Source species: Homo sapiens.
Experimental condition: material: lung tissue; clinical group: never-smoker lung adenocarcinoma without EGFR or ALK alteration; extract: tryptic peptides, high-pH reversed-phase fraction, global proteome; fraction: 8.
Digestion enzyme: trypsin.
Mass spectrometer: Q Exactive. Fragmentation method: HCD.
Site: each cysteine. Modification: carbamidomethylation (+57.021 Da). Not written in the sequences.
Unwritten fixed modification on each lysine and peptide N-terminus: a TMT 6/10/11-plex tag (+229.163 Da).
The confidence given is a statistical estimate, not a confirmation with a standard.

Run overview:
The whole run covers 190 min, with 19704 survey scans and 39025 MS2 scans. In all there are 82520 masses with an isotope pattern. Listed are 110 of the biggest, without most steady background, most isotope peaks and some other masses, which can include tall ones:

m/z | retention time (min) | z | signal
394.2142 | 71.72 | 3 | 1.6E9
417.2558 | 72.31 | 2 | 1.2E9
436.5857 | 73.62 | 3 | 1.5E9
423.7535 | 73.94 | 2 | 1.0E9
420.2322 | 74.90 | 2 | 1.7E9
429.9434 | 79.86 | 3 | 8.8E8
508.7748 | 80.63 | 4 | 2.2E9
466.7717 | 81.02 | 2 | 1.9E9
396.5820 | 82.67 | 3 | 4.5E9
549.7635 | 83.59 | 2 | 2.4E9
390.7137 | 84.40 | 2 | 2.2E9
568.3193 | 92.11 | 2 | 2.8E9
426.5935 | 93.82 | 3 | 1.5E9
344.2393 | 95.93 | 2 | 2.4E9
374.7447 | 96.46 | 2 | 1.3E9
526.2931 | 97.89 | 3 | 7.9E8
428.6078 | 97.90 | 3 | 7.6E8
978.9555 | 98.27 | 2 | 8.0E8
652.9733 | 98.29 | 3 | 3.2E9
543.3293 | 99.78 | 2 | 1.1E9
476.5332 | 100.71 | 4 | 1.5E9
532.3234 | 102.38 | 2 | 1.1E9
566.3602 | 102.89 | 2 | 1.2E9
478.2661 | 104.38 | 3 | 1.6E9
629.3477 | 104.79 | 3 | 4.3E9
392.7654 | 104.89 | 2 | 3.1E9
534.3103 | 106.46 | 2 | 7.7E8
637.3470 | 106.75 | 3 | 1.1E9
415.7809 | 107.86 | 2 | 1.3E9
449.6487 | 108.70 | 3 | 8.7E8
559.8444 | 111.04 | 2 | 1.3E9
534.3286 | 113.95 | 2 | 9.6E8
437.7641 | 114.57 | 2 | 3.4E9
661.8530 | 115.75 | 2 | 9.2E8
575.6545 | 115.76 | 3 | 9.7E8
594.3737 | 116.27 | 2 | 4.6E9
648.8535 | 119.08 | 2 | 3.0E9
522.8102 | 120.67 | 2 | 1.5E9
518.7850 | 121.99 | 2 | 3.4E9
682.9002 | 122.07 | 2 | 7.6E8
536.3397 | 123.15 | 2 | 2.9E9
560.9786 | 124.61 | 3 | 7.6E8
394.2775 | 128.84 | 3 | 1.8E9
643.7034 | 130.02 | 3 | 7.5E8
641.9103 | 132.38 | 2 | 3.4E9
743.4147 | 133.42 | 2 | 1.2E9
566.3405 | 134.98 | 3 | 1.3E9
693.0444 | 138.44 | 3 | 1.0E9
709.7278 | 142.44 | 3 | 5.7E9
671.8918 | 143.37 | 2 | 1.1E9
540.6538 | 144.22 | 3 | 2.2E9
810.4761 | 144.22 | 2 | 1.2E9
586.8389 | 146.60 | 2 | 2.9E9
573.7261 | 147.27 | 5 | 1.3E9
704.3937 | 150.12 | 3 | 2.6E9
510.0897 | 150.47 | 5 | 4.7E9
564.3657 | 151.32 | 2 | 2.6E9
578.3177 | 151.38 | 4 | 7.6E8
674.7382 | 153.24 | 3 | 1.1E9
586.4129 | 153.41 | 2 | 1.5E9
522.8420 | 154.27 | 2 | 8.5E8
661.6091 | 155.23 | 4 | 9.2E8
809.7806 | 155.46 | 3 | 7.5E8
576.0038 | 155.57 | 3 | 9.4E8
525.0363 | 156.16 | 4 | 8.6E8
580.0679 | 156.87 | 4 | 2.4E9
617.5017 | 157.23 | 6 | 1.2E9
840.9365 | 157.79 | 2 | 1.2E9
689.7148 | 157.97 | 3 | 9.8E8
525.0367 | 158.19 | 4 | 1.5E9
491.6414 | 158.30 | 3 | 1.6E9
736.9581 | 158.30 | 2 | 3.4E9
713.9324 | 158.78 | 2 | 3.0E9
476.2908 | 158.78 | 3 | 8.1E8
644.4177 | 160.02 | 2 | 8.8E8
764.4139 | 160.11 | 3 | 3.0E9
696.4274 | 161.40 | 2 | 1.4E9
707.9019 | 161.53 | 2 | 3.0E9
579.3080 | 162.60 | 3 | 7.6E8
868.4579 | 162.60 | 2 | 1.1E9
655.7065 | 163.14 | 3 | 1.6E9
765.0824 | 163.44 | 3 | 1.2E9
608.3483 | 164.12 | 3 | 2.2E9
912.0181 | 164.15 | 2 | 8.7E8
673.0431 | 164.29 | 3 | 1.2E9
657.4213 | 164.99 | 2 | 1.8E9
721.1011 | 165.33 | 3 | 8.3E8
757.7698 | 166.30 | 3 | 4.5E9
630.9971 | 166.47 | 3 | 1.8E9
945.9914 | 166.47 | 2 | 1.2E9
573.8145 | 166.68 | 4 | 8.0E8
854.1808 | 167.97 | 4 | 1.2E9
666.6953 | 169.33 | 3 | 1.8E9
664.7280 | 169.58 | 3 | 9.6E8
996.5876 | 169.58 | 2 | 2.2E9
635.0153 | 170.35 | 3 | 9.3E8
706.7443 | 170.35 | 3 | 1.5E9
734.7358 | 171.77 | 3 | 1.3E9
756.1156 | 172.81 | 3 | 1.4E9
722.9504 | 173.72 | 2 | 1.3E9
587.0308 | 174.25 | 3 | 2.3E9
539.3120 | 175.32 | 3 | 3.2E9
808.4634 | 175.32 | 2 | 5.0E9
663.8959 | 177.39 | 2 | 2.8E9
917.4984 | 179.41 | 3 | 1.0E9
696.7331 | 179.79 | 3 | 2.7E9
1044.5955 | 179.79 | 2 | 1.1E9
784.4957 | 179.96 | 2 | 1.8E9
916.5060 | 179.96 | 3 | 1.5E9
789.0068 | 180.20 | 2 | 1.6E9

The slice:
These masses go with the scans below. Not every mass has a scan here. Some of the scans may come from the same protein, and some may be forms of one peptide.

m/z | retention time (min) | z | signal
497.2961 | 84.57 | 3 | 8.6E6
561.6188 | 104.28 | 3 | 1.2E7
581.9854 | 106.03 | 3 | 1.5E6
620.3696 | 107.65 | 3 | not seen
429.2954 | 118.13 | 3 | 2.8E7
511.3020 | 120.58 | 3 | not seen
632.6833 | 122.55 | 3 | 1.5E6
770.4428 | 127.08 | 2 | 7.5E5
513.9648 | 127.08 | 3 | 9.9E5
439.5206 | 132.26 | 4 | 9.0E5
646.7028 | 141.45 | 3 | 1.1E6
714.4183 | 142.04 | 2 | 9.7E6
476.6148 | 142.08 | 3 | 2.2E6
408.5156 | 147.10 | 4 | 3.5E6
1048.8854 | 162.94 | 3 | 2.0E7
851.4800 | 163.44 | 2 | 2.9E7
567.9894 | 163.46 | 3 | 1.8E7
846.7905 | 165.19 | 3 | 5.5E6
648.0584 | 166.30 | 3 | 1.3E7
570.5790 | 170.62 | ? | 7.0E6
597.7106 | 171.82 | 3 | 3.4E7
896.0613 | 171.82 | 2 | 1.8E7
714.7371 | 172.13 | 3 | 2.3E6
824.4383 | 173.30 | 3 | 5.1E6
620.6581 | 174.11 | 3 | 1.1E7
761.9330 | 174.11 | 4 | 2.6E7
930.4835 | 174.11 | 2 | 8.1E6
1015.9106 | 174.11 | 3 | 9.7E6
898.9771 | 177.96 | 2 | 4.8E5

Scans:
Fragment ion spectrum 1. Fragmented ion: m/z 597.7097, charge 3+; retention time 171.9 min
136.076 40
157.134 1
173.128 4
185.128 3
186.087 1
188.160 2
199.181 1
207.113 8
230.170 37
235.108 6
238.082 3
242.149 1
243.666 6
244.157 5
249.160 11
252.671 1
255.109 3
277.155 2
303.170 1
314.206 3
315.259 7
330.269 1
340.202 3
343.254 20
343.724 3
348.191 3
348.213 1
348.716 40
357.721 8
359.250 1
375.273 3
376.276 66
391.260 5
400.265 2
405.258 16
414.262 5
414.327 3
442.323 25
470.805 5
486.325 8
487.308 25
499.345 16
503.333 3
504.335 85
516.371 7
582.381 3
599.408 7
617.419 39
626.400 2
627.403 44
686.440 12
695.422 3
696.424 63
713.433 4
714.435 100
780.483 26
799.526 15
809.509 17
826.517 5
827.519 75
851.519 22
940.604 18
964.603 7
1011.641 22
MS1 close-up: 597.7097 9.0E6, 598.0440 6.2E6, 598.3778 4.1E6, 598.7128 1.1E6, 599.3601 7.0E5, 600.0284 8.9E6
Peak identities: 376.276 -> y1 +K, 504.335 -> y2 +Q, 252.671 -> y2++, 617.419 -> y3 +L, 780.483 -> y4 +Y, 851.519 -> y5 +A, 964.603 -> y6 +I, 343.254 -> b1 +L, 442.323 -> b2 +V, 499.345 -> b3 +G, 627.403 -> b4 +Q, 714.435 -> b5 +S, 827.519 -> b6 +I, 940.604 -> b7 +I, 1011.641 -> b8 +A, 359.250 -> y1-NH3, 486.325 -> y2-H2O, 487.308 -> y2-NH3, 244.157 -> y2-NH3++, 599.408 -> y3-H2O, 696.424 -> b5-H2O, 809.509 -> b6-H2O, 315.259 -> a1, 414.327 -> a2, 686.440 -> a5, 799.526 -> a6, 157.134 -> int(IA-CO), 185.128 -> int(IA), 186.087 -> int(GQ), 207.113 -> int(AY-CO), 235.108 -> int(AY), 242.149 -> int(LQ), 249.160 -> int(YL-CO), 277.155 -> int(YL), 314.206 -> int(SII), 348.191 -> int(IAY), 136.076 -> immonium Y, 230.170 -> whole tag
Match: LVGQSIIAYLQK 99%
Source protein: Coatomer subunit alpha (COPA, P53621)

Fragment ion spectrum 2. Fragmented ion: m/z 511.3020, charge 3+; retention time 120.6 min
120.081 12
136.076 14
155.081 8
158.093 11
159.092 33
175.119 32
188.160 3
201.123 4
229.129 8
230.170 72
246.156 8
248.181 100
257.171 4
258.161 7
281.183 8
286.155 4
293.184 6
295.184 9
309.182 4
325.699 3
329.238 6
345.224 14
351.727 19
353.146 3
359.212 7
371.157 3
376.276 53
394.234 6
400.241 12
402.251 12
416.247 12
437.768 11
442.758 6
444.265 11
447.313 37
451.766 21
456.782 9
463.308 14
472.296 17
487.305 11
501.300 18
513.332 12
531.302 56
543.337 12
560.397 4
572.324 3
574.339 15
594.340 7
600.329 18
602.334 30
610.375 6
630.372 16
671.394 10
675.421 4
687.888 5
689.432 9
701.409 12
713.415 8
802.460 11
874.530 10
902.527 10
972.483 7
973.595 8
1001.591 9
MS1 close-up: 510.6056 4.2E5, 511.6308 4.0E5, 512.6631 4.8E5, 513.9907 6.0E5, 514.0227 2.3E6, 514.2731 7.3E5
Peak identities: 175.119 -> y1 +R, 246.156 -> y2 +A, 345.224 -> y3 +V, 531.302 -> y4 +W, 630.372 -> y5 +V, 701.409 -> y6 +A, 802.460 -> y7 +T, 309.182 -> b4++, 416.247 -> b6++ +LT, 902.527 -> b7 +A, 451.766 -> b7++, 1001.591 -> b8 +V, 501.300 -> b8++, 594.340 -> b9++ +W, 158.093 -> y1-NH3, 229.129 -> y2-NH3, 600.329 -> b4-NH3, 713.415 -> b5-NH3, 442.758 -> b7-H2O++, 874.530 -> a7, 973.595 -> a8, 159.092 -> immonium W, 230.170 -> whole tag
Match: RSSGLTAVWVAR 99%
Source protein: Coatomer subunit alpha (COPA, P53621)

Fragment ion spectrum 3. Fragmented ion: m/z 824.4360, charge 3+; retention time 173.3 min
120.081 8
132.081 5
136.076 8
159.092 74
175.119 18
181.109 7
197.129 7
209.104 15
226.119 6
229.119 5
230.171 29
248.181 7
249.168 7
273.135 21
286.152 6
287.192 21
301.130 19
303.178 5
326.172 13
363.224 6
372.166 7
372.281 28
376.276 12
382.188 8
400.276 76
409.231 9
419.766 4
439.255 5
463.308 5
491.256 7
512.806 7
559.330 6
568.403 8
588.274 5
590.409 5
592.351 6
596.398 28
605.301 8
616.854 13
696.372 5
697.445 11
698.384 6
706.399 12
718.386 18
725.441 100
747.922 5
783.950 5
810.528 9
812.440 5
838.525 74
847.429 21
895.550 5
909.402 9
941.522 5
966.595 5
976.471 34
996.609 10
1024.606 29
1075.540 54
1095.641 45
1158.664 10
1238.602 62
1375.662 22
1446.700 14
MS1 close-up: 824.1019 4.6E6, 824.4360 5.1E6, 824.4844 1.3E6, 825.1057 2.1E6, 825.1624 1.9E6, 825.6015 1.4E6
Peak identities: 175.119 -> y1 +R, 303.178 -> y2 +Q, 491.256 -> y4 +ST, 605.301 -> y5 +N, 718.386 -> y6 +L, 847.429 -> y7 +E, 976.471 -> y8 +E, 1075.540 -> y9 +V, 1238.602 -> y10 +Y, 1375.662 -> y11 +H, 1446.700 -> y12 +A, 287.192 -> b1 +G, 400.276 -> b2 +I, 596.398 -> b4 +PV, 725.441 -> b5 +E, 838.525 -> b6 +L, 1024.606 -> b7 +W, 1095.641 -> b8 +A, 616.854 -> b9++ +H, 698.384 -> b10++ +Y, 747.922 -> b11++ +V, 812.440 -> b12++ +E, 286.152 -> y2-NH3, 588.274 -> y5-NH3, 372.281 -> a2, 568.403 -> a4, 697.445 -> a5, 810.528 -> a6, 996.609 -> a7, 181.109 -> int(AH-CO), 197.129 -> int(PV), 209.104 -> int(AH), 229.119 -> int(VE), 273.135 -> int(HY-CO), 301.130 -> int(HY), 326.172 -> int(PVE), 372.166 -> int(AHY), 439.255 -> int(IPVE), 696.372 -> int(PVELWA), 136.076 -> immonium Y, 159.092 -> immonium W, 230.171 -> whole tag
Match: GIPVELWAHYVEELNSTQR selected as M+1 99%
Source protein: HEAT repeat-containing protein 1 (HEATR1, Q9H583)

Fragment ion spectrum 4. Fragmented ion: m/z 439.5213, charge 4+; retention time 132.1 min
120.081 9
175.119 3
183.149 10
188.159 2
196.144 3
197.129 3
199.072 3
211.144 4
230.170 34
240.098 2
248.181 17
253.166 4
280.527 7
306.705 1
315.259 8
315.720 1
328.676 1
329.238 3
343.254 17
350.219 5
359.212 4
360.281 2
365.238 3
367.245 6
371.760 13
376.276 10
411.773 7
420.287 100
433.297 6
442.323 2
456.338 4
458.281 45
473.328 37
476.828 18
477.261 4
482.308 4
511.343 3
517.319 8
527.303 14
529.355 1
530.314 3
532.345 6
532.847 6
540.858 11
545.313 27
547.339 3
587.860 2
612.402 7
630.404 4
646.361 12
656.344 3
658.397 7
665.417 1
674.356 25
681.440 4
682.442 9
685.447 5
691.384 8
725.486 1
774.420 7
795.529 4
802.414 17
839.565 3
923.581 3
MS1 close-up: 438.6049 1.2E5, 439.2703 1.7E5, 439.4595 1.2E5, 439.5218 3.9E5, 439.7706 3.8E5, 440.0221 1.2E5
Peak identities: 376.276 -> y1 +K, 473.328 -> y2 +P, 371.760 -> y4++ +LR, 839.565 -> y5 +P, 420.287 -> y5++, 280.527 -> y5+++, 476.828 -> y6++ +L, 540.858 -> y7++ +Q, 343.254 -> b1 +L, 458.281 -> b2 +D, 545.313 -> b3 +S, 674.356 -> b4 +E, 802.414 -> b5 +Q, 612.402 -> y3-NH3, 306.705 -> y3-NH3++, 725.486 -> y4-NH3, 411.773 -> y5-NH3++, 532.345 -> y7-NH3++, 527.303 -> b3-H2O, 656.344 -> b4-H2O, 315.259 -> a1, 517.319 -> a3, 646.361 -> a4, 774.420 -> a5, 183.149 -> int(LP-CO), 211.144 -> int(LP), 367.245 -> int(PLR), 230.170 -> whole tag, 532.847 -> y7-NH3++ iso1
Match: LDSEQLPLRPK selected as M+1 99%
Source protein: CD2-associated protein (CD2AP, Q9Y5K6)

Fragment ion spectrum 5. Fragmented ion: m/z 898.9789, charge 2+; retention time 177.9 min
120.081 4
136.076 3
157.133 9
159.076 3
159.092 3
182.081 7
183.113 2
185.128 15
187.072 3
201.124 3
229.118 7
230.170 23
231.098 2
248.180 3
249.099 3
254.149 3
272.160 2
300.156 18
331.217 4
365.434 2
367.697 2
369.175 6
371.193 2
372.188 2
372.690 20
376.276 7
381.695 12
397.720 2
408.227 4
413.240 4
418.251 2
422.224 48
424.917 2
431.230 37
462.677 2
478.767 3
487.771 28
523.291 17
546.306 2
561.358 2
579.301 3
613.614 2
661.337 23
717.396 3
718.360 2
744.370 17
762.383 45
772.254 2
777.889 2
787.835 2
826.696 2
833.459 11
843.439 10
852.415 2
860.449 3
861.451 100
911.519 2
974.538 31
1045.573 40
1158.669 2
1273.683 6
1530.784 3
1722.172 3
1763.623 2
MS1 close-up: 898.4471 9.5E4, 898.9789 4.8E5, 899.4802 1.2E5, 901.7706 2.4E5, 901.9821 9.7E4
Peak identities: 182.081 -> y1 +Y, 418.251 -> b2 +ST, 546.306 -> b3 +Q, 661.337 -> b4 +D, 762.383 -> b5 +T, 861.451 -> b6 +V, 974.538 -> b7 +I, 1045.573 -> b8 +A, 1273.683 -> b10 +LD, 744.370 -> b5-H2O, 843.439 -> b6-H2O, 833.459 -> a6, 157.133 -> int(IA-CO), 159.076 -> int(SA), 183.113 -> int(TV-H2O), 185.128 -> int(IA), 187.072 -> int(DA), 201.124 -> int(TV), 229.118 -> int(LD), 254.149 -> int(ALS-H2O), 272.160 -> int(ALS), 300.156 -> int(ALD), 371.193 -> int(ALDA), 413.240 -> int(IALD), 136.076 -> immonium Y, 230.170 -> whole tag
Match: STQDTVIALDALSAY 98%
Source protein: Complement C4-B (C4B, P0C0L5) (or a close relative)

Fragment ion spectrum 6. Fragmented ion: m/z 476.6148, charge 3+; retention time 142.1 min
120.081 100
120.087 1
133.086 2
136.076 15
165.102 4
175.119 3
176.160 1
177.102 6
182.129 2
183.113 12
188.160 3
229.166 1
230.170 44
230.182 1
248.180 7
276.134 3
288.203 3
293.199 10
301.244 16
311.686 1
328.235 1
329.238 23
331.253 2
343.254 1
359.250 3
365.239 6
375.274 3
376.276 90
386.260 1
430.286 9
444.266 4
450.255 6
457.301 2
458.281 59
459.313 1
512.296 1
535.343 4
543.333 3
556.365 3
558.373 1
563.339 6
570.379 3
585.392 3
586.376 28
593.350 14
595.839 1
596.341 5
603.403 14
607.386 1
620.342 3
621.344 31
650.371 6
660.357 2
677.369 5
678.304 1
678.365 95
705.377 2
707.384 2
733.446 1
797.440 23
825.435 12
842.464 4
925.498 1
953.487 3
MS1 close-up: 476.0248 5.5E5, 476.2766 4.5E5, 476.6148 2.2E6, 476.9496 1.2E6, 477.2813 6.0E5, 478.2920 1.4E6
Peak identities: 376.276 -> y1 +K, 603.403 -> y3 +QV, 329.238 -> b1 +V, 458.281 -> b2 +E, 621.344 -> b3 +Y, 678.365 -> b4 +G, 825.435 -> b5 +F, 953.487 -> b6 +Q, 359.250 -> y1-NH3, 585.392 -> y3-H2O, 586.376 -> y3-NH3, 733.446 -> y4-NH3, 660.357 -> b4-H2O, 301.244 -> a1, 430.286 -> a2, 593.350 -> a3, 650.371 -> a4, 797.440 -> a5, 925.498 -> a6, 276.134 -> int(FQ), 120.081 -> immonium F, 136.076 -> immonium Y, 230.170 -> whole tag
Match: VEYGFQVK 99%
Source protein: Complement C4-B (C4B, P0C0L5) (or a close relative)

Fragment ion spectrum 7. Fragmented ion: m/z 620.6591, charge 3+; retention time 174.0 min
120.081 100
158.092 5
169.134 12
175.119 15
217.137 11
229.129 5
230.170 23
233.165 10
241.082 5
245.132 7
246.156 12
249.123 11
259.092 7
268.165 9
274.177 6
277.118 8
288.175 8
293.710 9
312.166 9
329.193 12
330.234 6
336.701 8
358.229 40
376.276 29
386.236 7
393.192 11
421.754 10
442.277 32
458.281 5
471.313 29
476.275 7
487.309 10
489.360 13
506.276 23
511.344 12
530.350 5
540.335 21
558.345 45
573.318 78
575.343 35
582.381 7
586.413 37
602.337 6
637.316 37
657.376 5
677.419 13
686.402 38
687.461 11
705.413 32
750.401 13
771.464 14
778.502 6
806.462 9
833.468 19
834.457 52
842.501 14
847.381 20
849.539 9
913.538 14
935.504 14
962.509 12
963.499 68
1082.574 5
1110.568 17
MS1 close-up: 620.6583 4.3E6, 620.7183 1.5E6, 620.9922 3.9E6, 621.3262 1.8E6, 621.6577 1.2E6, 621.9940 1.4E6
Peak identities: 175.119 -> y1 +R, 246.156 -> y2 +A, 393.192 -> y3 +M(ox), 506.276 -> y4 +L, 637.316 -> y5 +M, 750.401 -> y6 +I, 358.229 -> b1 +Q, 471.313 -> b2 +L, 558.345 -> b3 +S, 705.413 -> b4 +F, 834.457 -> b5 +E, 963.499 -> b6 +E, 1110.568 -> b7 +F, 158.092 -> y1-NH3, 229.129 -> y2-NH3, 329.193 -> y3-CH4SO, 442.277 -> y4-CH4SO, 245.132 -> y4-NH3++, 573.318 -> y5-CH4SO, 686.402 -> y6-CH4SO, 833.468 -> y7-CH4SO, 962.509 -> y8-CH4SO, 540.335 -> b3-H2O, 330.234 -> a1, 530.350 -> a3, 677.419 -> a4, 806.462 -> a5, 935.504 -> a6, 1082.574 -> a7, 241.082 -> int(EE-H2O), 249.123 -> int(FE-CO), 259.092 -> int(EE), 277.118 -> int(FE), 120.081 -> immonium F, 230.170 -> whole tag
Match: QLSFEEFIMLM(ox)AR 99%
Source protein: Protein S100-A9 (S100A9, P06702)

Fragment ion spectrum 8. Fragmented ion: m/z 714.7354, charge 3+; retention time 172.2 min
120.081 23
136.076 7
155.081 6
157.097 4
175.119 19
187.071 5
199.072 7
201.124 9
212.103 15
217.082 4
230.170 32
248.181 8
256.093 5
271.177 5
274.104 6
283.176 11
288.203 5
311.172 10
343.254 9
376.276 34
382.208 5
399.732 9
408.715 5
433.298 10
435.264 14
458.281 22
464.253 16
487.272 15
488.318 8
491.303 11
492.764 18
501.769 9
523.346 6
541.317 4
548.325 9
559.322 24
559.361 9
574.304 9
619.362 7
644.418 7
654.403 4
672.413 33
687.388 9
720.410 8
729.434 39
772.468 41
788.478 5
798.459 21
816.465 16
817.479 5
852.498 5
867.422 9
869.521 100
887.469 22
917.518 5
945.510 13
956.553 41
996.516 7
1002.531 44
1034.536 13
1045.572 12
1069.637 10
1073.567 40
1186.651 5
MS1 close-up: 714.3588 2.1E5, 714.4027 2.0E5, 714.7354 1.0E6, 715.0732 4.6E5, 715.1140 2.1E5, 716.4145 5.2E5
Peak identities: 175.119 -> y1 +R, 288.203 -> y2 +L, 488.318 -> y4 +SL, 559.361 -> y5 +A, 772.468 -> y8 +GGV, 869.521 -> y9 +P, 435.264 -> y9++, 956.553 -> y10 +S, 1069.637 -> y11 +L, 343.254 -> b1 +L, 458.281 -> b2 +D, 672.413 -> b4 +TL, 729.434 -> b5 +G, 816.465 -> b6 +S, 945.510 -> b7 +E, 1002.531 -> b8 +G, 1073.567 -> b9 +A, 1186.651 -> b10 +L, 271.177 -> y2-NH3, 852.498 -> y9-NH3, 541.317 -> b3-H2O, 654.403 -> b4-H2O, 798.459 -> b6-H2O, 644.418 -> a4, 917.518 -> a7, 1045.572 -> a9, 155.081 -> int(PG), 157.097 -> int(GV), 187.071 -> int(EG), 199.072 -> int(DT-H2O), 201.124 -> int(LS), 212.103 -> int(PGG), 217.082 -> int(DT), 256.093 -> int(GSE-H2O), 274.104 -> int(GSE), 311.172 -> int(PGGV), 382.208 -> int(PGGVA), 230.170 -> whole tag
Match: LDTLGSEGALSPGGVASLLR 99%
Source protein: Complement C4-B (C4B, P0C0L5) (or a close relative)

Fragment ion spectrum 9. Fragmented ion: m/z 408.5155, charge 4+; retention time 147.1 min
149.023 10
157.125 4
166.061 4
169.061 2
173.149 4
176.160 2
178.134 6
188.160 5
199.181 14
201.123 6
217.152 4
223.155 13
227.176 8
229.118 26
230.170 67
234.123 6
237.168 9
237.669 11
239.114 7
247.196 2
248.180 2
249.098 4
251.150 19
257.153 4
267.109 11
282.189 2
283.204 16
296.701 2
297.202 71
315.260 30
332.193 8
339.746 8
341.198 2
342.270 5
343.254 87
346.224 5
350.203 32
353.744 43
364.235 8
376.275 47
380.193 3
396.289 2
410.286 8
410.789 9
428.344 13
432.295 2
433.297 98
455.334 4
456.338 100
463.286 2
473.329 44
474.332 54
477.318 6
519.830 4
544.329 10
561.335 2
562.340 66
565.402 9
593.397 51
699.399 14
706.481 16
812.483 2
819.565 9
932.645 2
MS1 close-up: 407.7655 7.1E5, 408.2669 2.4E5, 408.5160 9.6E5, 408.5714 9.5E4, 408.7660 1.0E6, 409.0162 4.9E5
Peak identities: 376.275 -> y1 +K, 433.297 -> y2 +G, 217.152 -> y2++, 562.340 -> y3 +E, 699.399 -> y4 +H, 350.203 -> y4++, 812.483 -> y5 +L, 463.286 -> y6++ +L, 519.830 -> y7++ +L, 343.254 -> b1 +L, 456.338 -> b2 +L, 593.397 -> b3 +H, 297.202 -> b3++, 706.481 -> b4 +L, 353.744 -> b4++, 819.565 -> b5 +L, 410.286 -> b5++, 932.645 -> b6 +L, 544.329 -> y3-H2O, 341.198 -> y4-H2O++, 315.260 -> a1, 428.344 -> a2, 565.402 -> a3, 199.181 -> int(LL-CO), 223.155 -> int(LH-CO), 227.176 -> int(LL), 239.114 -> int(HE-CO), 249.098 -> int(HE-H2O), 251.150 -> int(LH), 267.109 -> int(HE), 364.235 -> int(LHL), 380.193 -> int(LHE), 477.318 -> int(LHLL), 230.170 -> whole tag, 410.789 -> b5++ iso1
Match: LLHLLLHEGK 99%
Source protein: Complement C4-B (C4B, P0C0L5) (or a close relative)

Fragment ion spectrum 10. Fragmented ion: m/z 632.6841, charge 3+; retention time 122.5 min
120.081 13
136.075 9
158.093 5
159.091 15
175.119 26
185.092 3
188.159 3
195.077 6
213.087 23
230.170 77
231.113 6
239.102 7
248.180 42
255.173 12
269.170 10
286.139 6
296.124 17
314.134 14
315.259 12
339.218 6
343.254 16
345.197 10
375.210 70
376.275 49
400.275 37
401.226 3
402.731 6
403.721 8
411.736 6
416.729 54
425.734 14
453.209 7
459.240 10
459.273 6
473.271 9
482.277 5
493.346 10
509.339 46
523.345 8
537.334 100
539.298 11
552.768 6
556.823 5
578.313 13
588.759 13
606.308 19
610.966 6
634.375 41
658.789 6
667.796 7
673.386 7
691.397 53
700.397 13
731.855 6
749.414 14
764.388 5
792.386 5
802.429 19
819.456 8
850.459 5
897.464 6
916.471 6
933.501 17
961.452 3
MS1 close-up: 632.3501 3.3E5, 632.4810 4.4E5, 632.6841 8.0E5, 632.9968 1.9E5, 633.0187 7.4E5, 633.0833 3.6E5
Peak identities: 376.275 -> y1 +K, 523.345 -> y2 +F, 691.397 -> y4 +GE(-h2o), 819.456 -> y5 +Q, 933.501 -> y6 +N, 343.254 -> b1 +L, 400.275 -> b2 +G, 537.334 -> b3 +H, 269.170 -> b3++, 749.414 -> b5 +PD, 375.210 -> b5++, 850.459 -> b6 +T, 425.734 -> b6++, 482.277 -> b7++ +L, 539.298 -> b8++ +N, 673.386 -> y4-H2O, 802.429 -> y5-NH3, 401.226 -> y5-H2O++, 916.471 -> y6-NH3, 416.729 -> b6-H2O++, 473.271 -> b7-H2O++, 315.259 -> a1, 509.339 -> a3, 185.092 -> int(PD-CO), 213.087 -> int(PD), 296.124 -> int(PDT-H2O), 314.134 -> int(PDT), 120.081 -> immonium F, 230.170 -> whole tag
Match: LGHPDTLNQGE(-h2o)FK 90%
Source protein: Protein S100-A9 (S100A9, P06702)

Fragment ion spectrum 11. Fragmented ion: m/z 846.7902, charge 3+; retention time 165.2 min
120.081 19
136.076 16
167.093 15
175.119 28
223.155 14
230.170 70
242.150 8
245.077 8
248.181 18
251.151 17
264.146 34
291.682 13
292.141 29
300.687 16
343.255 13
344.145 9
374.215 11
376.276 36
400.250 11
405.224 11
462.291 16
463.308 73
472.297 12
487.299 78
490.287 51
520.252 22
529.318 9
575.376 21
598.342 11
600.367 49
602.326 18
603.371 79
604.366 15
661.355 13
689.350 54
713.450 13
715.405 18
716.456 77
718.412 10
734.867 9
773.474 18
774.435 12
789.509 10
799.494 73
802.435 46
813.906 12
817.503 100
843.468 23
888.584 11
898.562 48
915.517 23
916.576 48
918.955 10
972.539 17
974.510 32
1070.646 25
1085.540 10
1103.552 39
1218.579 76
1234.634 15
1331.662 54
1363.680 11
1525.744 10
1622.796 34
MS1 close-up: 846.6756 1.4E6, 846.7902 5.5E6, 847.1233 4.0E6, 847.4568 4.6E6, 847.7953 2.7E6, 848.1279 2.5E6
Peak identities: 175.119 -> y1 +R, 374.215 -> y3 +QA, 487.299 -> y4 +I, 602.326 -> y5 +D, 715.405 -> y6 +L, 843.468 -> y7 +Q, 974.510 -> y8 +M, 1103.552 -> y9 +E, 1218.579 -> y10 +D, 1331.662 -> y11 +L, 734.867 -> y12++ +H, 1525.744 -> y13 +G, 1622.796 -> y14 +P, 490.287 -> b2 +PY, 603.371 -> b3 +I, 716.456 -> b4 +L, 817.503 -> b5 +T, 916.576 -> b6 +V, 1070.646 -> b8 +PG, 718.412 -> b11++ +HLD, 1085.540 -> y9-H2O, 799.494 -> b5-H2O, 898.562 -> b6-H2O, 462.291 -> a2, 575.376 -> a3, 789.509 -> a5, 223.155 -> int(HL-CO), 242.150 -> int(QL), 245.077 -> int(DE), 251.151 -> int(HL), 292.141 -> int(PGH), 405.224 -> int(PGHL), 520.252 -> int(PGHLD), 136.076 -> immonium Y, 230.170 -> whole tag
Match: PYILTVPGHLDEMQLDIQAR 99%
Source protein: Complement C4-B (C4B, P0C0L5) (or a close relative)

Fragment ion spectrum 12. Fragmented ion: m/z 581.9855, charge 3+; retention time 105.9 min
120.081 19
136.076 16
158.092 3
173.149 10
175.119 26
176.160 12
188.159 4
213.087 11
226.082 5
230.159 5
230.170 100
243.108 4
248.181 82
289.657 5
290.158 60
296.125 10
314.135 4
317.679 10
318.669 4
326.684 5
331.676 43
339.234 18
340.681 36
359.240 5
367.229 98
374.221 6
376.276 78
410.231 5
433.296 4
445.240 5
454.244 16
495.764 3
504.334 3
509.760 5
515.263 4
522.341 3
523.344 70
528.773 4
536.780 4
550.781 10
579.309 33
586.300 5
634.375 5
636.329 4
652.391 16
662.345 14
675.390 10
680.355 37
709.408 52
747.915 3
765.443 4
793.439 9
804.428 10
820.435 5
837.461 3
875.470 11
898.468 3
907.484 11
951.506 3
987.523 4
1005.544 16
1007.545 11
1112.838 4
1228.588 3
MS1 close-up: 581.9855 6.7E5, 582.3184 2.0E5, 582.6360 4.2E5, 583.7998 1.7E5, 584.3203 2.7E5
Peak identities: 376.276 -> y1 +K, 523.344 -> y2 +F, 652.391 -> y3 +E, 709.408 -> y4 +G, 837.461 -> y5 +Q, 951.506 -> y6 +N, 367.229 -> b1 +H, 579.309 -> b3 +PD, 290.158 -> b3++, 680.355 -> b4 +T, 340.681 -> b4++, 793.439 -> b5 +L, 907.484 -> b6 +N, 454.244 -> b6++, 634.375 -> y3-H2O, 820.435 -> y5-NH3, 410.231 -> y5-H2O++, 662.345 -> b4-H2O, 331.676 -> b4-H2O++, 445.240 -> b6-H2O++, 509.760 -> b7-NH3++, 339.234 -> a1, 765.443 -> a5, 213.087 -> int(PD), 243.108 -> int(NQ), 296.125 -> int(PDT-H2O), 314.135 -> int(PDT), 120.081 -> immonium F, 230.170 -> whole tag
Match: HPDTLNQGEFK 99%
Source protein: Protein S100-A9 (S100A9, P06702)

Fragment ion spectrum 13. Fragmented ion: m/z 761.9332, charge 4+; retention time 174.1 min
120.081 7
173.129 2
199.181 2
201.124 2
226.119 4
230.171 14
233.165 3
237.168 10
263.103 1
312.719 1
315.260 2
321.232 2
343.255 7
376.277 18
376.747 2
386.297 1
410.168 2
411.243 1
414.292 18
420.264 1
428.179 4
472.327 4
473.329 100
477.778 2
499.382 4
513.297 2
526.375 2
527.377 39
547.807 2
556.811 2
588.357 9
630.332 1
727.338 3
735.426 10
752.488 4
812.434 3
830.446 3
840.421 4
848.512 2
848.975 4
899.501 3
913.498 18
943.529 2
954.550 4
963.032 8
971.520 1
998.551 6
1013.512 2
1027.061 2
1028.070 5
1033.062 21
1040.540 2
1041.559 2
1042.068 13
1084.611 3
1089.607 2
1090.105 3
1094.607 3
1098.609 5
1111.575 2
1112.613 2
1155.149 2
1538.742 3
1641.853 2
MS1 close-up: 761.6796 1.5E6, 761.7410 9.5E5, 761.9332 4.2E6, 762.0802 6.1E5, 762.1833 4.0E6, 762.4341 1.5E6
Peak identities: 376.277 -> y1 +K, 473.329 -> y2 +P, 237.168 -> y2++, 588.357 -> y3 +D, 735.426 -> y4 +F, 848.512 -> y5 +L, 343.255 -> b1 +L, 414.292 -> b2 +A, 527.377 -> b3 +L, 752.488 -> b5 +PQ, 954.550 -> b7 +SD, 1112.613 -> b9 +AS, 848.975 -> b14++, 913.498 -> b15++ +E, 963.032 -> b16++ +V, 998.551 -> b17++ +A, 1042.068 -> b18++ +S, 1098.609 -> b19++ +L, 1155.149 -> b20++ +L, 1094.607 -> b9-H2O, 1033.062 -> b18-H2O++, 1089.607 -> b19-H2O++, 1090.105 -> b19-NH3++, 315.260 -> a1, 386.297 -> a2, 499.382 -> a3, 173.129 -> int(SL-CO), 201.124 -> int(SL), 226.119 -> int(PQ), 263.103 -> int(FD), 428.179 -> int(PQSD), 120.081 -> immonium F, 230.171 -> whole tag
Match: LALPQSDASLLSRDEVASLLFDPK selected as M+1 99%
Source protein: HEAT repeat-containing protein 1 (HEATR1, Q9H583)

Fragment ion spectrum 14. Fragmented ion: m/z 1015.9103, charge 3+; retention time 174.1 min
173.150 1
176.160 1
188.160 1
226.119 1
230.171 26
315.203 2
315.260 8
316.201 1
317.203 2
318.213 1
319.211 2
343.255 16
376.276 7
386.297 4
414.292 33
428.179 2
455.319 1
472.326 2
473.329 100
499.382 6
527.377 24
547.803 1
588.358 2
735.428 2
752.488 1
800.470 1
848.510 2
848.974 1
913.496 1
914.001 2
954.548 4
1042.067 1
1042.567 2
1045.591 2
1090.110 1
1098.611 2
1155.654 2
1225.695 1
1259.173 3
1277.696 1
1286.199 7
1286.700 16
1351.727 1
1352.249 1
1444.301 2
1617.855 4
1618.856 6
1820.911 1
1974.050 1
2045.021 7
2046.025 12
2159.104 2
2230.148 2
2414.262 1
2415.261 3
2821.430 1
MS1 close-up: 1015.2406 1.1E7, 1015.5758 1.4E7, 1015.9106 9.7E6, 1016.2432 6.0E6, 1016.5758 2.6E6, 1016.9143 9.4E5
Peak identities: 376.276 -> y1 +K, 473.329 -> y2 +P, 588.358 -> y3 +D, 735.428 -> y4 +F, 848.510 -> y5 +L, 1045.591 -> y17++, 1259.173 -> y21++, 343.255 -> b1 +L, 414.292 -> b2 +A, 527.377 -> b3 +L, 752.488 -> b5 +PQ, 954.548 -> b7 +SD, 1225.695 -> b10 +ASL, 848.974 -> b14++, 913.496 -> b15++ +E, 1042.067 -> b18++ +VAS, 1098.611 -> b19++ +L, 1286.199 -> b22++ +LFD, 455.319 -> y2-H2O, 1277.696 -> b22-NH3++, 315.260 -> a1, 386.297 -> a2, 499.382 -> a3, 226.119 -> int(PQ), 428.179 -> int(PQSD), 230.171 -> whole tag, 914.001 -> b15++ iso1, 1042.567 -> b18++ iso1, 1286.700 -> b22++ iso1
Match: LALPQSDASLLSRDEVASLLFDPK selected as M+2 99%
Source protein: HEAT repeat-containing protein 1 (HEATR1, Q9H583)

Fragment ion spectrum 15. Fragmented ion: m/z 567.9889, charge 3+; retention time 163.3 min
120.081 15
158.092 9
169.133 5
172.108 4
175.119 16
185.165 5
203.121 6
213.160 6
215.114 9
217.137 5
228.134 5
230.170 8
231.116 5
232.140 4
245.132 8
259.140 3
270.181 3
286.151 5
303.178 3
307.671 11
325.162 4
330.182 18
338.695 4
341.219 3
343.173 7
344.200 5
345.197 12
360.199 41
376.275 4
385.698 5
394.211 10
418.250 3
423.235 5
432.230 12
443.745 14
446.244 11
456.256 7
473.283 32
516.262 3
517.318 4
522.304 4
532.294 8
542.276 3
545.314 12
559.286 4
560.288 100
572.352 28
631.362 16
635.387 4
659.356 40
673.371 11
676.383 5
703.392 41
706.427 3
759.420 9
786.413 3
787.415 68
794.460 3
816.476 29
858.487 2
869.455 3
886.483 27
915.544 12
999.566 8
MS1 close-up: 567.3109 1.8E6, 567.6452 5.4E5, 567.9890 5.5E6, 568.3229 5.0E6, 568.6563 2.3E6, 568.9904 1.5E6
Peak identities: 175.119 -> y1 +R, 232.140 -> y2 +G, 303.178 -> y3 +A, 360.199 -> y4 +G, 473.283 -> y5 +L, 572.352 -> y6 +V, 703.392 -> y7 +M, 816.476 -> y8 +L, 915.544 -> y9 +V, 522.304 -> y10++ +Q, 345.197 -> b1 +D, 446.244 -> b2 +T, 560.288 -> b3 +N, 659.356 -> b4 +V, 787.415 -> b5 +Q, 886.483 -> b6 +V, 999.566 -> b7 +L, 158.092 -> y1-NH3, 215.114 -> y2-NH3, 286.151 -> y3-NH3, 343.173 -> y4-NH3, 456.256 -> y5-NH3, 542.276 -> b3-H2O, 869.455 -> b6-NH3, 418.250 -> a2, 532.294 -> a3, 631.362 -> a4, 759.420 -> a5, 858.487 -> a6, 185.165 -> int(VL-CO), 203.121 -> int(MV-CO), 213.160 -> int(VL), 217.137 -> int(LM-CO), 228.134 -> int(VQ), 231.116 -> int(MV), 245.132 -> int(LM), 270.181 -> int(VLG), 341.219 -> int(QVL), 344.200 -> int(VLM), 230.170 -> whole tag
Match: DTNVQVLMVLGAGR 99%
Source protein: Protein arginine N-methyltransferase 5 (PRMT5, O14744)

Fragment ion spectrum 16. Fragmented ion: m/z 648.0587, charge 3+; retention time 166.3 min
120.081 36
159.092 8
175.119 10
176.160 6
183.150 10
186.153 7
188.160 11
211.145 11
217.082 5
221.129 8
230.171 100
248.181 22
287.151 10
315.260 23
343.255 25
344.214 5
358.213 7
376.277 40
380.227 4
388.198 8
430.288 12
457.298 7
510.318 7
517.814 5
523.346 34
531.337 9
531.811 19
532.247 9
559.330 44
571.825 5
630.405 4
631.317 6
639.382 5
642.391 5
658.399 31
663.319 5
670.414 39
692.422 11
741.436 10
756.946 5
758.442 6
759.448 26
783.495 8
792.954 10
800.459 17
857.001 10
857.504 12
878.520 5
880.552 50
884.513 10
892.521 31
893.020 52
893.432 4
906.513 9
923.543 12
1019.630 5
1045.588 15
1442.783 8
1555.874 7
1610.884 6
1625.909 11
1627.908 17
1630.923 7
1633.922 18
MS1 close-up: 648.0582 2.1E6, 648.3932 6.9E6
Peak identities: 376.277 -> y1 +K, 523.346 -> y2 +F, 670.414 -> y3 +F, 783.495 -> y4 +L, 880.552 -> y5 +P, 692.422 -> y9++, 756.946 -> y10++ +E, 800.459 -> y11++ +S, 343.255 -> b1 +L, 430.288 -> b2 +S, 559.330 -> b3 +E, 658.399 -> b4 +V, 759.448 -> b5 +T, 906.513 -> b6 +F, 531.811 -> b7++ +R, 1019.630 -> y6-NH3, 510.318 -> y6-NH3++, 741.436 -> b5-H2O, 1045.588 -> b7-NH3, 571.825 -> b8-NH3++, 315.260 -> a1, 531.337 -> a3, 630.405 -> a4, 878.520 -> a6, 183.150 -> int(PL-CO), 211.145 -> int(PL), 217.082 -> int(SE), 358.213 -> int(PLF), 120.081 -> immonium F, 230.171 -> whole tag
Match: LSEVTFRPLFFK 99%
Source protein: HEAT repeat-containing protein 1 (HEATR1, Q9H583)

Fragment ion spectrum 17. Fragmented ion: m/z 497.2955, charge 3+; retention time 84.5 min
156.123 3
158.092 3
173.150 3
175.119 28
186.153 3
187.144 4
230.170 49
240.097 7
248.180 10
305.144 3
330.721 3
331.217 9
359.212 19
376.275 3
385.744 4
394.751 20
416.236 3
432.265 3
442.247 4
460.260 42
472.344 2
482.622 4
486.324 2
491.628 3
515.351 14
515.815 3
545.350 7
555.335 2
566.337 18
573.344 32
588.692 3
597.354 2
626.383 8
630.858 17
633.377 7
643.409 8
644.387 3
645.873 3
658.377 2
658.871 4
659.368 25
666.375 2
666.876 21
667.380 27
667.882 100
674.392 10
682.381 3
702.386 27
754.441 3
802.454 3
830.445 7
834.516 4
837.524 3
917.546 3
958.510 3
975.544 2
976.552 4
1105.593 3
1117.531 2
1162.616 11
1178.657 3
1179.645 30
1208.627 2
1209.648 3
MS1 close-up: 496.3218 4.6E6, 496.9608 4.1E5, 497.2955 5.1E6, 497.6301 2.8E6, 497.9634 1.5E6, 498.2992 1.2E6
Peak identities: 175.119 -> y1 +R, 330.721 -> y3++ +QK, 394.751 -> y4++ +Q, 515.815 -> y6++ +LE, 566.337 -> y7++ +T, 359.212 -> b1 +E, 460.260 -> b2 +T, 573.344 -> b3 +L, 702.386 -> b4 +E, 830.445 -> b5 +Q, 958.510 -> b6 +Q, 158.092 -> y1-NH3, 515.351 -> y2-NH3, 643.409 -> y3-NH3, 442.247 -> b2-H2O, 555.335 -> b3-H2O, 331.217 -> a1, 432.265 -> a2, 545.350 -> a3, 674.392 -> a4, 802.454 -> a5, 230.170 -> whole tag
Match: ETLEQQKR 99%
Source protein: Coatomer subunit alpha (COPA, P53621)

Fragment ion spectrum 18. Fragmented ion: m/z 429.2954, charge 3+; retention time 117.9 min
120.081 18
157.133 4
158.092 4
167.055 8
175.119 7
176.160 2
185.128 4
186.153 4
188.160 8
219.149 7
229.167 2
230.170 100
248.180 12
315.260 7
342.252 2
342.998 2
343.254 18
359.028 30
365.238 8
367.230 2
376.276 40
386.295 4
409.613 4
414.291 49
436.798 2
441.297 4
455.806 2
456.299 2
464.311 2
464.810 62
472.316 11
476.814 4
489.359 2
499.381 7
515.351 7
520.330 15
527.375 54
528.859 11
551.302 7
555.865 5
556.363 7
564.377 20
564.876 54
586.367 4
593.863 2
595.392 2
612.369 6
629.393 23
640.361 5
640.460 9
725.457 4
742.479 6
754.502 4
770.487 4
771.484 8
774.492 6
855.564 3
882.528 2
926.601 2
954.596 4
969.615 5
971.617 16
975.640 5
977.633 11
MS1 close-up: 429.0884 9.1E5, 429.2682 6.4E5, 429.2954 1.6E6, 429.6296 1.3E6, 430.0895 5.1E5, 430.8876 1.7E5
Peak identities: 376.276 -> y1 +K, 436.798 -> y5++, 472.316 -> y6++ +A, 343.254 -> b1 +L, 414.291 -> b2 +A, 527.375 -> b3 +L, 640.460 -> b4 +I, 754.502 -> b5 +N, 455.806 -> b6++ +R, 515.351 -> y2-NH3, 629.393 -> y3-NH3, 742.479 -> y4-NH3, 855.564 -> y5-NH3, 926.601 -> y6-NH3, 315.260 -> a1, 386.295 -> a2, 499.381 -> a3, 230.170 -> whole tag
Match: LALINRK 99%
Source protein: Coatomer subunit alpha (COPA, P53621)

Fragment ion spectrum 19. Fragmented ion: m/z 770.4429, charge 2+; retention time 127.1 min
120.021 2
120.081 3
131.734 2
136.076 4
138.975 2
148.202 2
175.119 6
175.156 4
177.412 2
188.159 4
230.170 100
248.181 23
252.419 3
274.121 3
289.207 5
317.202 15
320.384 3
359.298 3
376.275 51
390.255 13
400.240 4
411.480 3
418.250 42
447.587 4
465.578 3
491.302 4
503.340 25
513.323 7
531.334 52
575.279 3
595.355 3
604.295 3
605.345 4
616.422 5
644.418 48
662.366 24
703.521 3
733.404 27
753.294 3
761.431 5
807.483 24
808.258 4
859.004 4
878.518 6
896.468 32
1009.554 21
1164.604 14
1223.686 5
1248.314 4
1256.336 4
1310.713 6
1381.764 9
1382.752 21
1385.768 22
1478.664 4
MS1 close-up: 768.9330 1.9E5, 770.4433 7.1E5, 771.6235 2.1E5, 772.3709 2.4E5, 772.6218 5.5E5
Peak identities: 376.275 -> y1 +K, 491.302 -> y2 +D, 605.345 -> y3 +N, 662.366 -> y4 +G, 733.404 -> y5 +A, 896.468 -> y6 +Y, 1009.554 -> y7 +L, 1223.686 -> y9 +TI, 317.202 -> b1 +S, 418.250 -> b2 +T, 531.334 -> b3 +I, 644.418 -> b4 +L, 807.483 -> b5 +Y, 878.518 -> b6 +A, 1164.604 -> b9 +GND, 400.240 -> b2-H2O, 513.323 -> b3-H2O, 289.207 -> a1, 390.255 -> a2, 503.340 -> a3, 616.422 -> a4, 761.431 -> precursor-H2O++, 136.076 -> immonium Y, 230.170 -> whole tag
Match: STILYAGNDK 99%
Source protein: Neurotrimin (NTM, Q9P121) (or a close relative)

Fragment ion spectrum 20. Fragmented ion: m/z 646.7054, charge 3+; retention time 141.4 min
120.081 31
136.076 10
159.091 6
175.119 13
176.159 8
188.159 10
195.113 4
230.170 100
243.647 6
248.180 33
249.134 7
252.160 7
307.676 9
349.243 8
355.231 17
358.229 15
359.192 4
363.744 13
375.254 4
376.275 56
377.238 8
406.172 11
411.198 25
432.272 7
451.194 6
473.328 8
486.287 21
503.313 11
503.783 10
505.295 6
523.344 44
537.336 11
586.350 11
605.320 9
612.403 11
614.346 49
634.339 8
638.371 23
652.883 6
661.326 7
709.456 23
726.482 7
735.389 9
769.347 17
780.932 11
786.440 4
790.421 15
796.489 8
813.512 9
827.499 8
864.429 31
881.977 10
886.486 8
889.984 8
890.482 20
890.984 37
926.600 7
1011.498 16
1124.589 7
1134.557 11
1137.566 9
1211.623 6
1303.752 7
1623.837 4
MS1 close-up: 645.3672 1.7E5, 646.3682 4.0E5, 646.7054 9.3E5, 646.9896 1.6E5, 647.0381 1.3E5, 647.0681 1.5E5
Peak identities: 376.275 -> y1 +K, 726.482 -> y4 +PPR, 363.744 -> y4++, 813.512 -> y5 +S, 926.600 -> y6 +L, 537.336 -> y7++ +F, 1303.752 -> y9 +TE, 780.932 -> y11++ +QE, 377.238 -> b1 +F, 505.295 -> b2 +Q, 634.339 -> b3 +E, 735.389 -> b4 +T, 864.429 -> b5 +E, 1011.498 -> b6 +F, 1124.589 -> b7 +L, 1211.623 -> b8 +S, 612.403 -> y3-NH3, 709.456 -> y4-NH3, 355.231 -> y4-NH3++, 796.489 -> y5-NH3, 349.243 -> a1, 120.081 -> immonium F, 230.170 -> whole tag
Match: FQETEFLSPPRK selected as M+1 99%
Source protein: Lamina-associated polypeptide 2, isoform alpha (TMPO, P42166)

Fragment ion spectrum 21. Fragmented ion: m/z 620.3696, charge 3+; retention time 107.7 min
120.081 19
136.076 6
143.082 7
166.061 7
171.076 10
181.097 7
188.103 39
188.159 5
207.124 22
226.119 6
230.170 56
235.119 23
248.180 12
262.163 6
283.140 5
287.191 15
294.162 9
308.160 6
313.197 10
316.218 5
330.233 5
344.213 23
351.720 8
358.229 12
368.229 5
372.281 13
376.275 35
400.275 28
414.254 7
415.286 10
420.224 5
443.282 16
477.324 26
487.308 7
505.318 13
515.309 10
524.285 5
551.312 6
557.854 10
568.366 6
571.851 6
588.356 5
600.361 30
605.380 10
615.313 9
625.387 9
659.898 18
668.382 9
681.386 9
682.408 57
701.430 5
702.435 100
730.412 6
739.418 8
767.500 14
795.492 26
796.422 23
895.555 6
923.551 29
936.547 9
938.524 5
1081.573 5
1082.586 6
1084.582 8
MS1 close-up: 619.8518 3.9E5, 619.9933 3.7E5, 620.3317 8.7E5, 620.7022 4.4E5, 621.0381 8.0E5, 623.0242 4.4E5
Peak identities: 376.275 -> y1 +K, 477.324 -> y2 +T, 605.380 -> y3 +Q, 702.435 -> y4 +P, 351.720 -> y4++, 936.547 -> y6 +PH, 730.412 -> y12++, 287.191 -> b1 +G, 400.275 -> b2 +L, 568.366 -> b4 +PA, 625.387 -> b5 +G, 682.408 -> b6 +G, 795.492 -> b7 +I, 923.551 -> b8 +Q, 588.356 -> y3-NH3, 372.281 -> a2, 767.500 -> a7, 895.555 -> a8, 207.124 -> int(PH-CO), 226.119 -> int(QP), 235.119 -> int(PH), 283.140 -> int(PAGG), 524.285 -> int(PAGGIQ), 230.170 -> whole tag
Match: GLPAGGIQPHPQTK 99%
Source protein: CD2-associated protein (CD2AP, Q9Y5K6)

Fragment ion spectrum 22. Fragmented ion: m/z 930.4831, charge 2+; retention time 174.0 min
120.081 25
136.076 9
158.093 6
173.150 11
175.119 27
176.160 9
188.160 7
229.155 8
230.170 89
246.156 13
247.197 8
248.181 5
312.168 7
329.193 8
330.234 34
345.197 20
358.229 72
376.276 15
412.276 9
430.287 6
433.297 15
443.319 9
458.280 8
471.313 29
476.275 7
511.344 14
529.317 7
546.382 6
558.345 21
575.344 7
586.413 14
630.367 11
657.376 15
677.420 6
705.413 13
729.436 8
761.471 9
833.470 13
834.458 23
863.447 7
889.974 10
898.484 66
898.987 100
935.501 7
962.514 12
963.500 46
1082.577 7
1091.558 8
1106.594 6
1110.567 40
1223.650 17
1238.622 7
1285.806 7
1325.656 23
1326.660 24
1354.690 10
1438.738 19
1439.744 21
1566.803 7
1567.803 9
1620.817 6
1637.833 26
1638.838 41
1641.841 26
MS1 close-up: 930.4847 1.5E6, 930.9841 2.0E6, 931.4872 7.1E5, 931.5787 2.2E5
Same neutral mass as scan 7, in a different charge state and at about the same time. The peaks in common include scan 7's b2, b3, b4, b5, b6, b7, y1 and y2.
Peak identities: 175.119 -> y1 +R, 246.156 -> y2 +A, 358.229 -> b1 +Q, 471.313 -> b2 +L, 558.345 -> b3 +S, 705.413 -> b4 +F, 834.458 -> b5 +E, 963.500 -> b6 +E, 1110.567 -> b7 +F, 1223.650 -> b8 +I, 1354.690 -> b9 +M, 158.093 -> y1-NH3, 329.193 -> y3-CH4SO, 833.470 -> y7-CH4SO, 962.514 -> y8-CH4SO, 1091.558 -> y9-CH4SO, 1238.622 -> y10-CH4SO, 1325.656 -> y11-CH4SO, 1438.738 -> y12-CH4SO, 330.234 -> a1, 443.319 -> a2, 677.420 -> a4, 935.501 -> a6, 1082.577 -> a7, 898.484 -> precursor-CH4SO++, 120.081 -> immonium F, 230.170 -> whole tag, 898.987 -> precursor-CH4SO++ iso1, 1326.660 -> y11-CH4SO iso1, 1439.744 -> y12-CH4SO iso1
Match: QLSFEEFIMLM(ox)AR 90%; alternatively QLSFEEFIM(ox)LMAR 10%
Same sequence; the site is what is uncertain.
Source protein: Protein S100-A9 (S100A9, P06702)

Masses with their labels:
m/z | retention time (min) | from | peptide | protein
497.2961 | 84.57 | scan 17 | ETLEQQKR | COPA
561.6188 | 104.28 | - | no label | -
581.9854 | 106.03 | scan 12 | HPDTLNQGEFK | S100A9
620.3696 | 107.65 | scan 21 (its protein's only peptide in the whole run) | GLPAGGIQPHPQTK | CD2AP (rests on one peptide)
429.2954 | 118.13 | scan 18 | LALINRK | COPA
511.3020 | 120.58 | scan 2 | RSSGLTAVWVAR | COPA
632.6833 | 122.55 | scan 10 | LGHPDTLNQGE(-h2o)FK | S100A9
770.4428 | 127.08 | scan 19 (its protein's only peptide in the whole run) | STILYAGNDK | NTM (or a close relative) (rests on one peptide)
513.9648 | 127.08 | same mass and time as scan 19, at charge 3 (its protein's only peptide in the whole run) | STILYAGNDK | NTM (or a close relative) (rests on one peptide)
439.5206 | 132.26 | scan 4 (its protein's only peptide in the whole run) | LDSEQLPLRPK selected as M+1 | CD2AP (rests on one peptide)
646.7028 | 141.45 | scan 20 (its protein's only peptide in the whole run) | FQETEFLSPPRK selected as M+1 | TMPO (rests on one peptide)
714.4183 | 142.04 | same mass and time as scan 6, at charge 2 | VEYGFQVK | C4B (or a close relative)
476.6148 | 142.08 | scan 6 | VEYGFQVK | C4B (or a close relative)
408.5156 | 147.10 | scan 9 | LLHLLLHEGK | C4B (or a close relative)
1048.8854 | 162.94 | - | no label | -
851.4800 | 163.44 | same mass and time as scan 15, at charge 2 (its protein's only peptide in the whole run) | DTNVQVLMVLGAGR | PRMT5 (rests on one peptide)
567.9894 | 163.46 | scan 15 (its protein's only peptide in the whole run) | DTNVQVLMVLGAGR | PRMT5 (rests on one peptide)
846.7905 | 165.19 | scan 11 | PYILTVPGHLDEMQLDIQAR | C4B (or a close relative)
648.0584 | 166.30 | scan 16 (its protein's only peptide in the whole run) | LSEVTFRPLFFK | HEATR1 (rests on one peptide)
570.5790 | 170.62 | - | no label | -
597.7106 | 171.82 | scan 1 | LVGQSIIAYLQK | COPA
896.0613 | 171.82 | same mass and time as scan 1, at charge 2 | LVGQSIIAYLQK | COPA
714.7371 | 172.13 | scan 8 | LDTLGSEGALSPGGVASLLR | C4B (or a close relative)
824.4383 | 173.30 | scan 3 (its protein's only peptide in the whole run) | GIPVELWAHYVEELNSTQR selected as M+1 | HEATR1 (rests on one peptide)
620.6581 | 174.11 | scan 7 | QLSFEEFIMLM(ox)AR | S100A9
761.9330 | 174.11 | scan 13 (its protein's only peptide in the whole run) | LALPQSDASLLSRDEVASLLFDPK selected as M+1 | HEATR1 (rests on one peptide)
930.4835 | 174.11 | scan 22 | QLSFEEFIMLM(ox)AR (site uncertain) | S100A9
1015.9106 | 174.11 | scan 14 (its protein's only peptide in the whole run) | LALPQSDASLLSRDEVASLLFDPK selected as M+2 | HEATR1 (rests on one peptide)
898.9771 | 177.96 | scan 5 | STQDTVIALDALSAY | C4B (or a close relative)

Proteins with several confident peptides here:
- Scans 1, 2, 17 and 18: 4 peptides of Coatomer subunit alpha (COPA, P53621). These scans cover residues 412-423, 601-607, 620-631 and 1076-1083 of its 1224 residues.
- Scans 3, 13, 14 and 16: 3 peptides of HEAT repeat-containing protein 1 (HEATR1, Q9H583). These scans cover residues 11-34, 762-780 and 1907-1918 of its 2144 residues.
- Scans 4 and 21: 2 peptides of CD2-associated protein (CD2AP, Q9Y5K6). These scans cover residues 89-102 and 447-457 of its 639 residues.
- Scans 5, 6, 8, 9 and 11: 5 peptides of Complement C4-B (C4B, P0C0L5). These scans cover residues 250-269, 986-1005, 1269-1278, 1301-1315 and 1623-1630 of its 1744 residues. Each could also come from a close relative.
- Scans 7, 10, 12 and 22: 3 peptides of Protein S100-A9 (S100A9, P06702). These scans cover residues 26-38 and 73-85 of its 114 residues.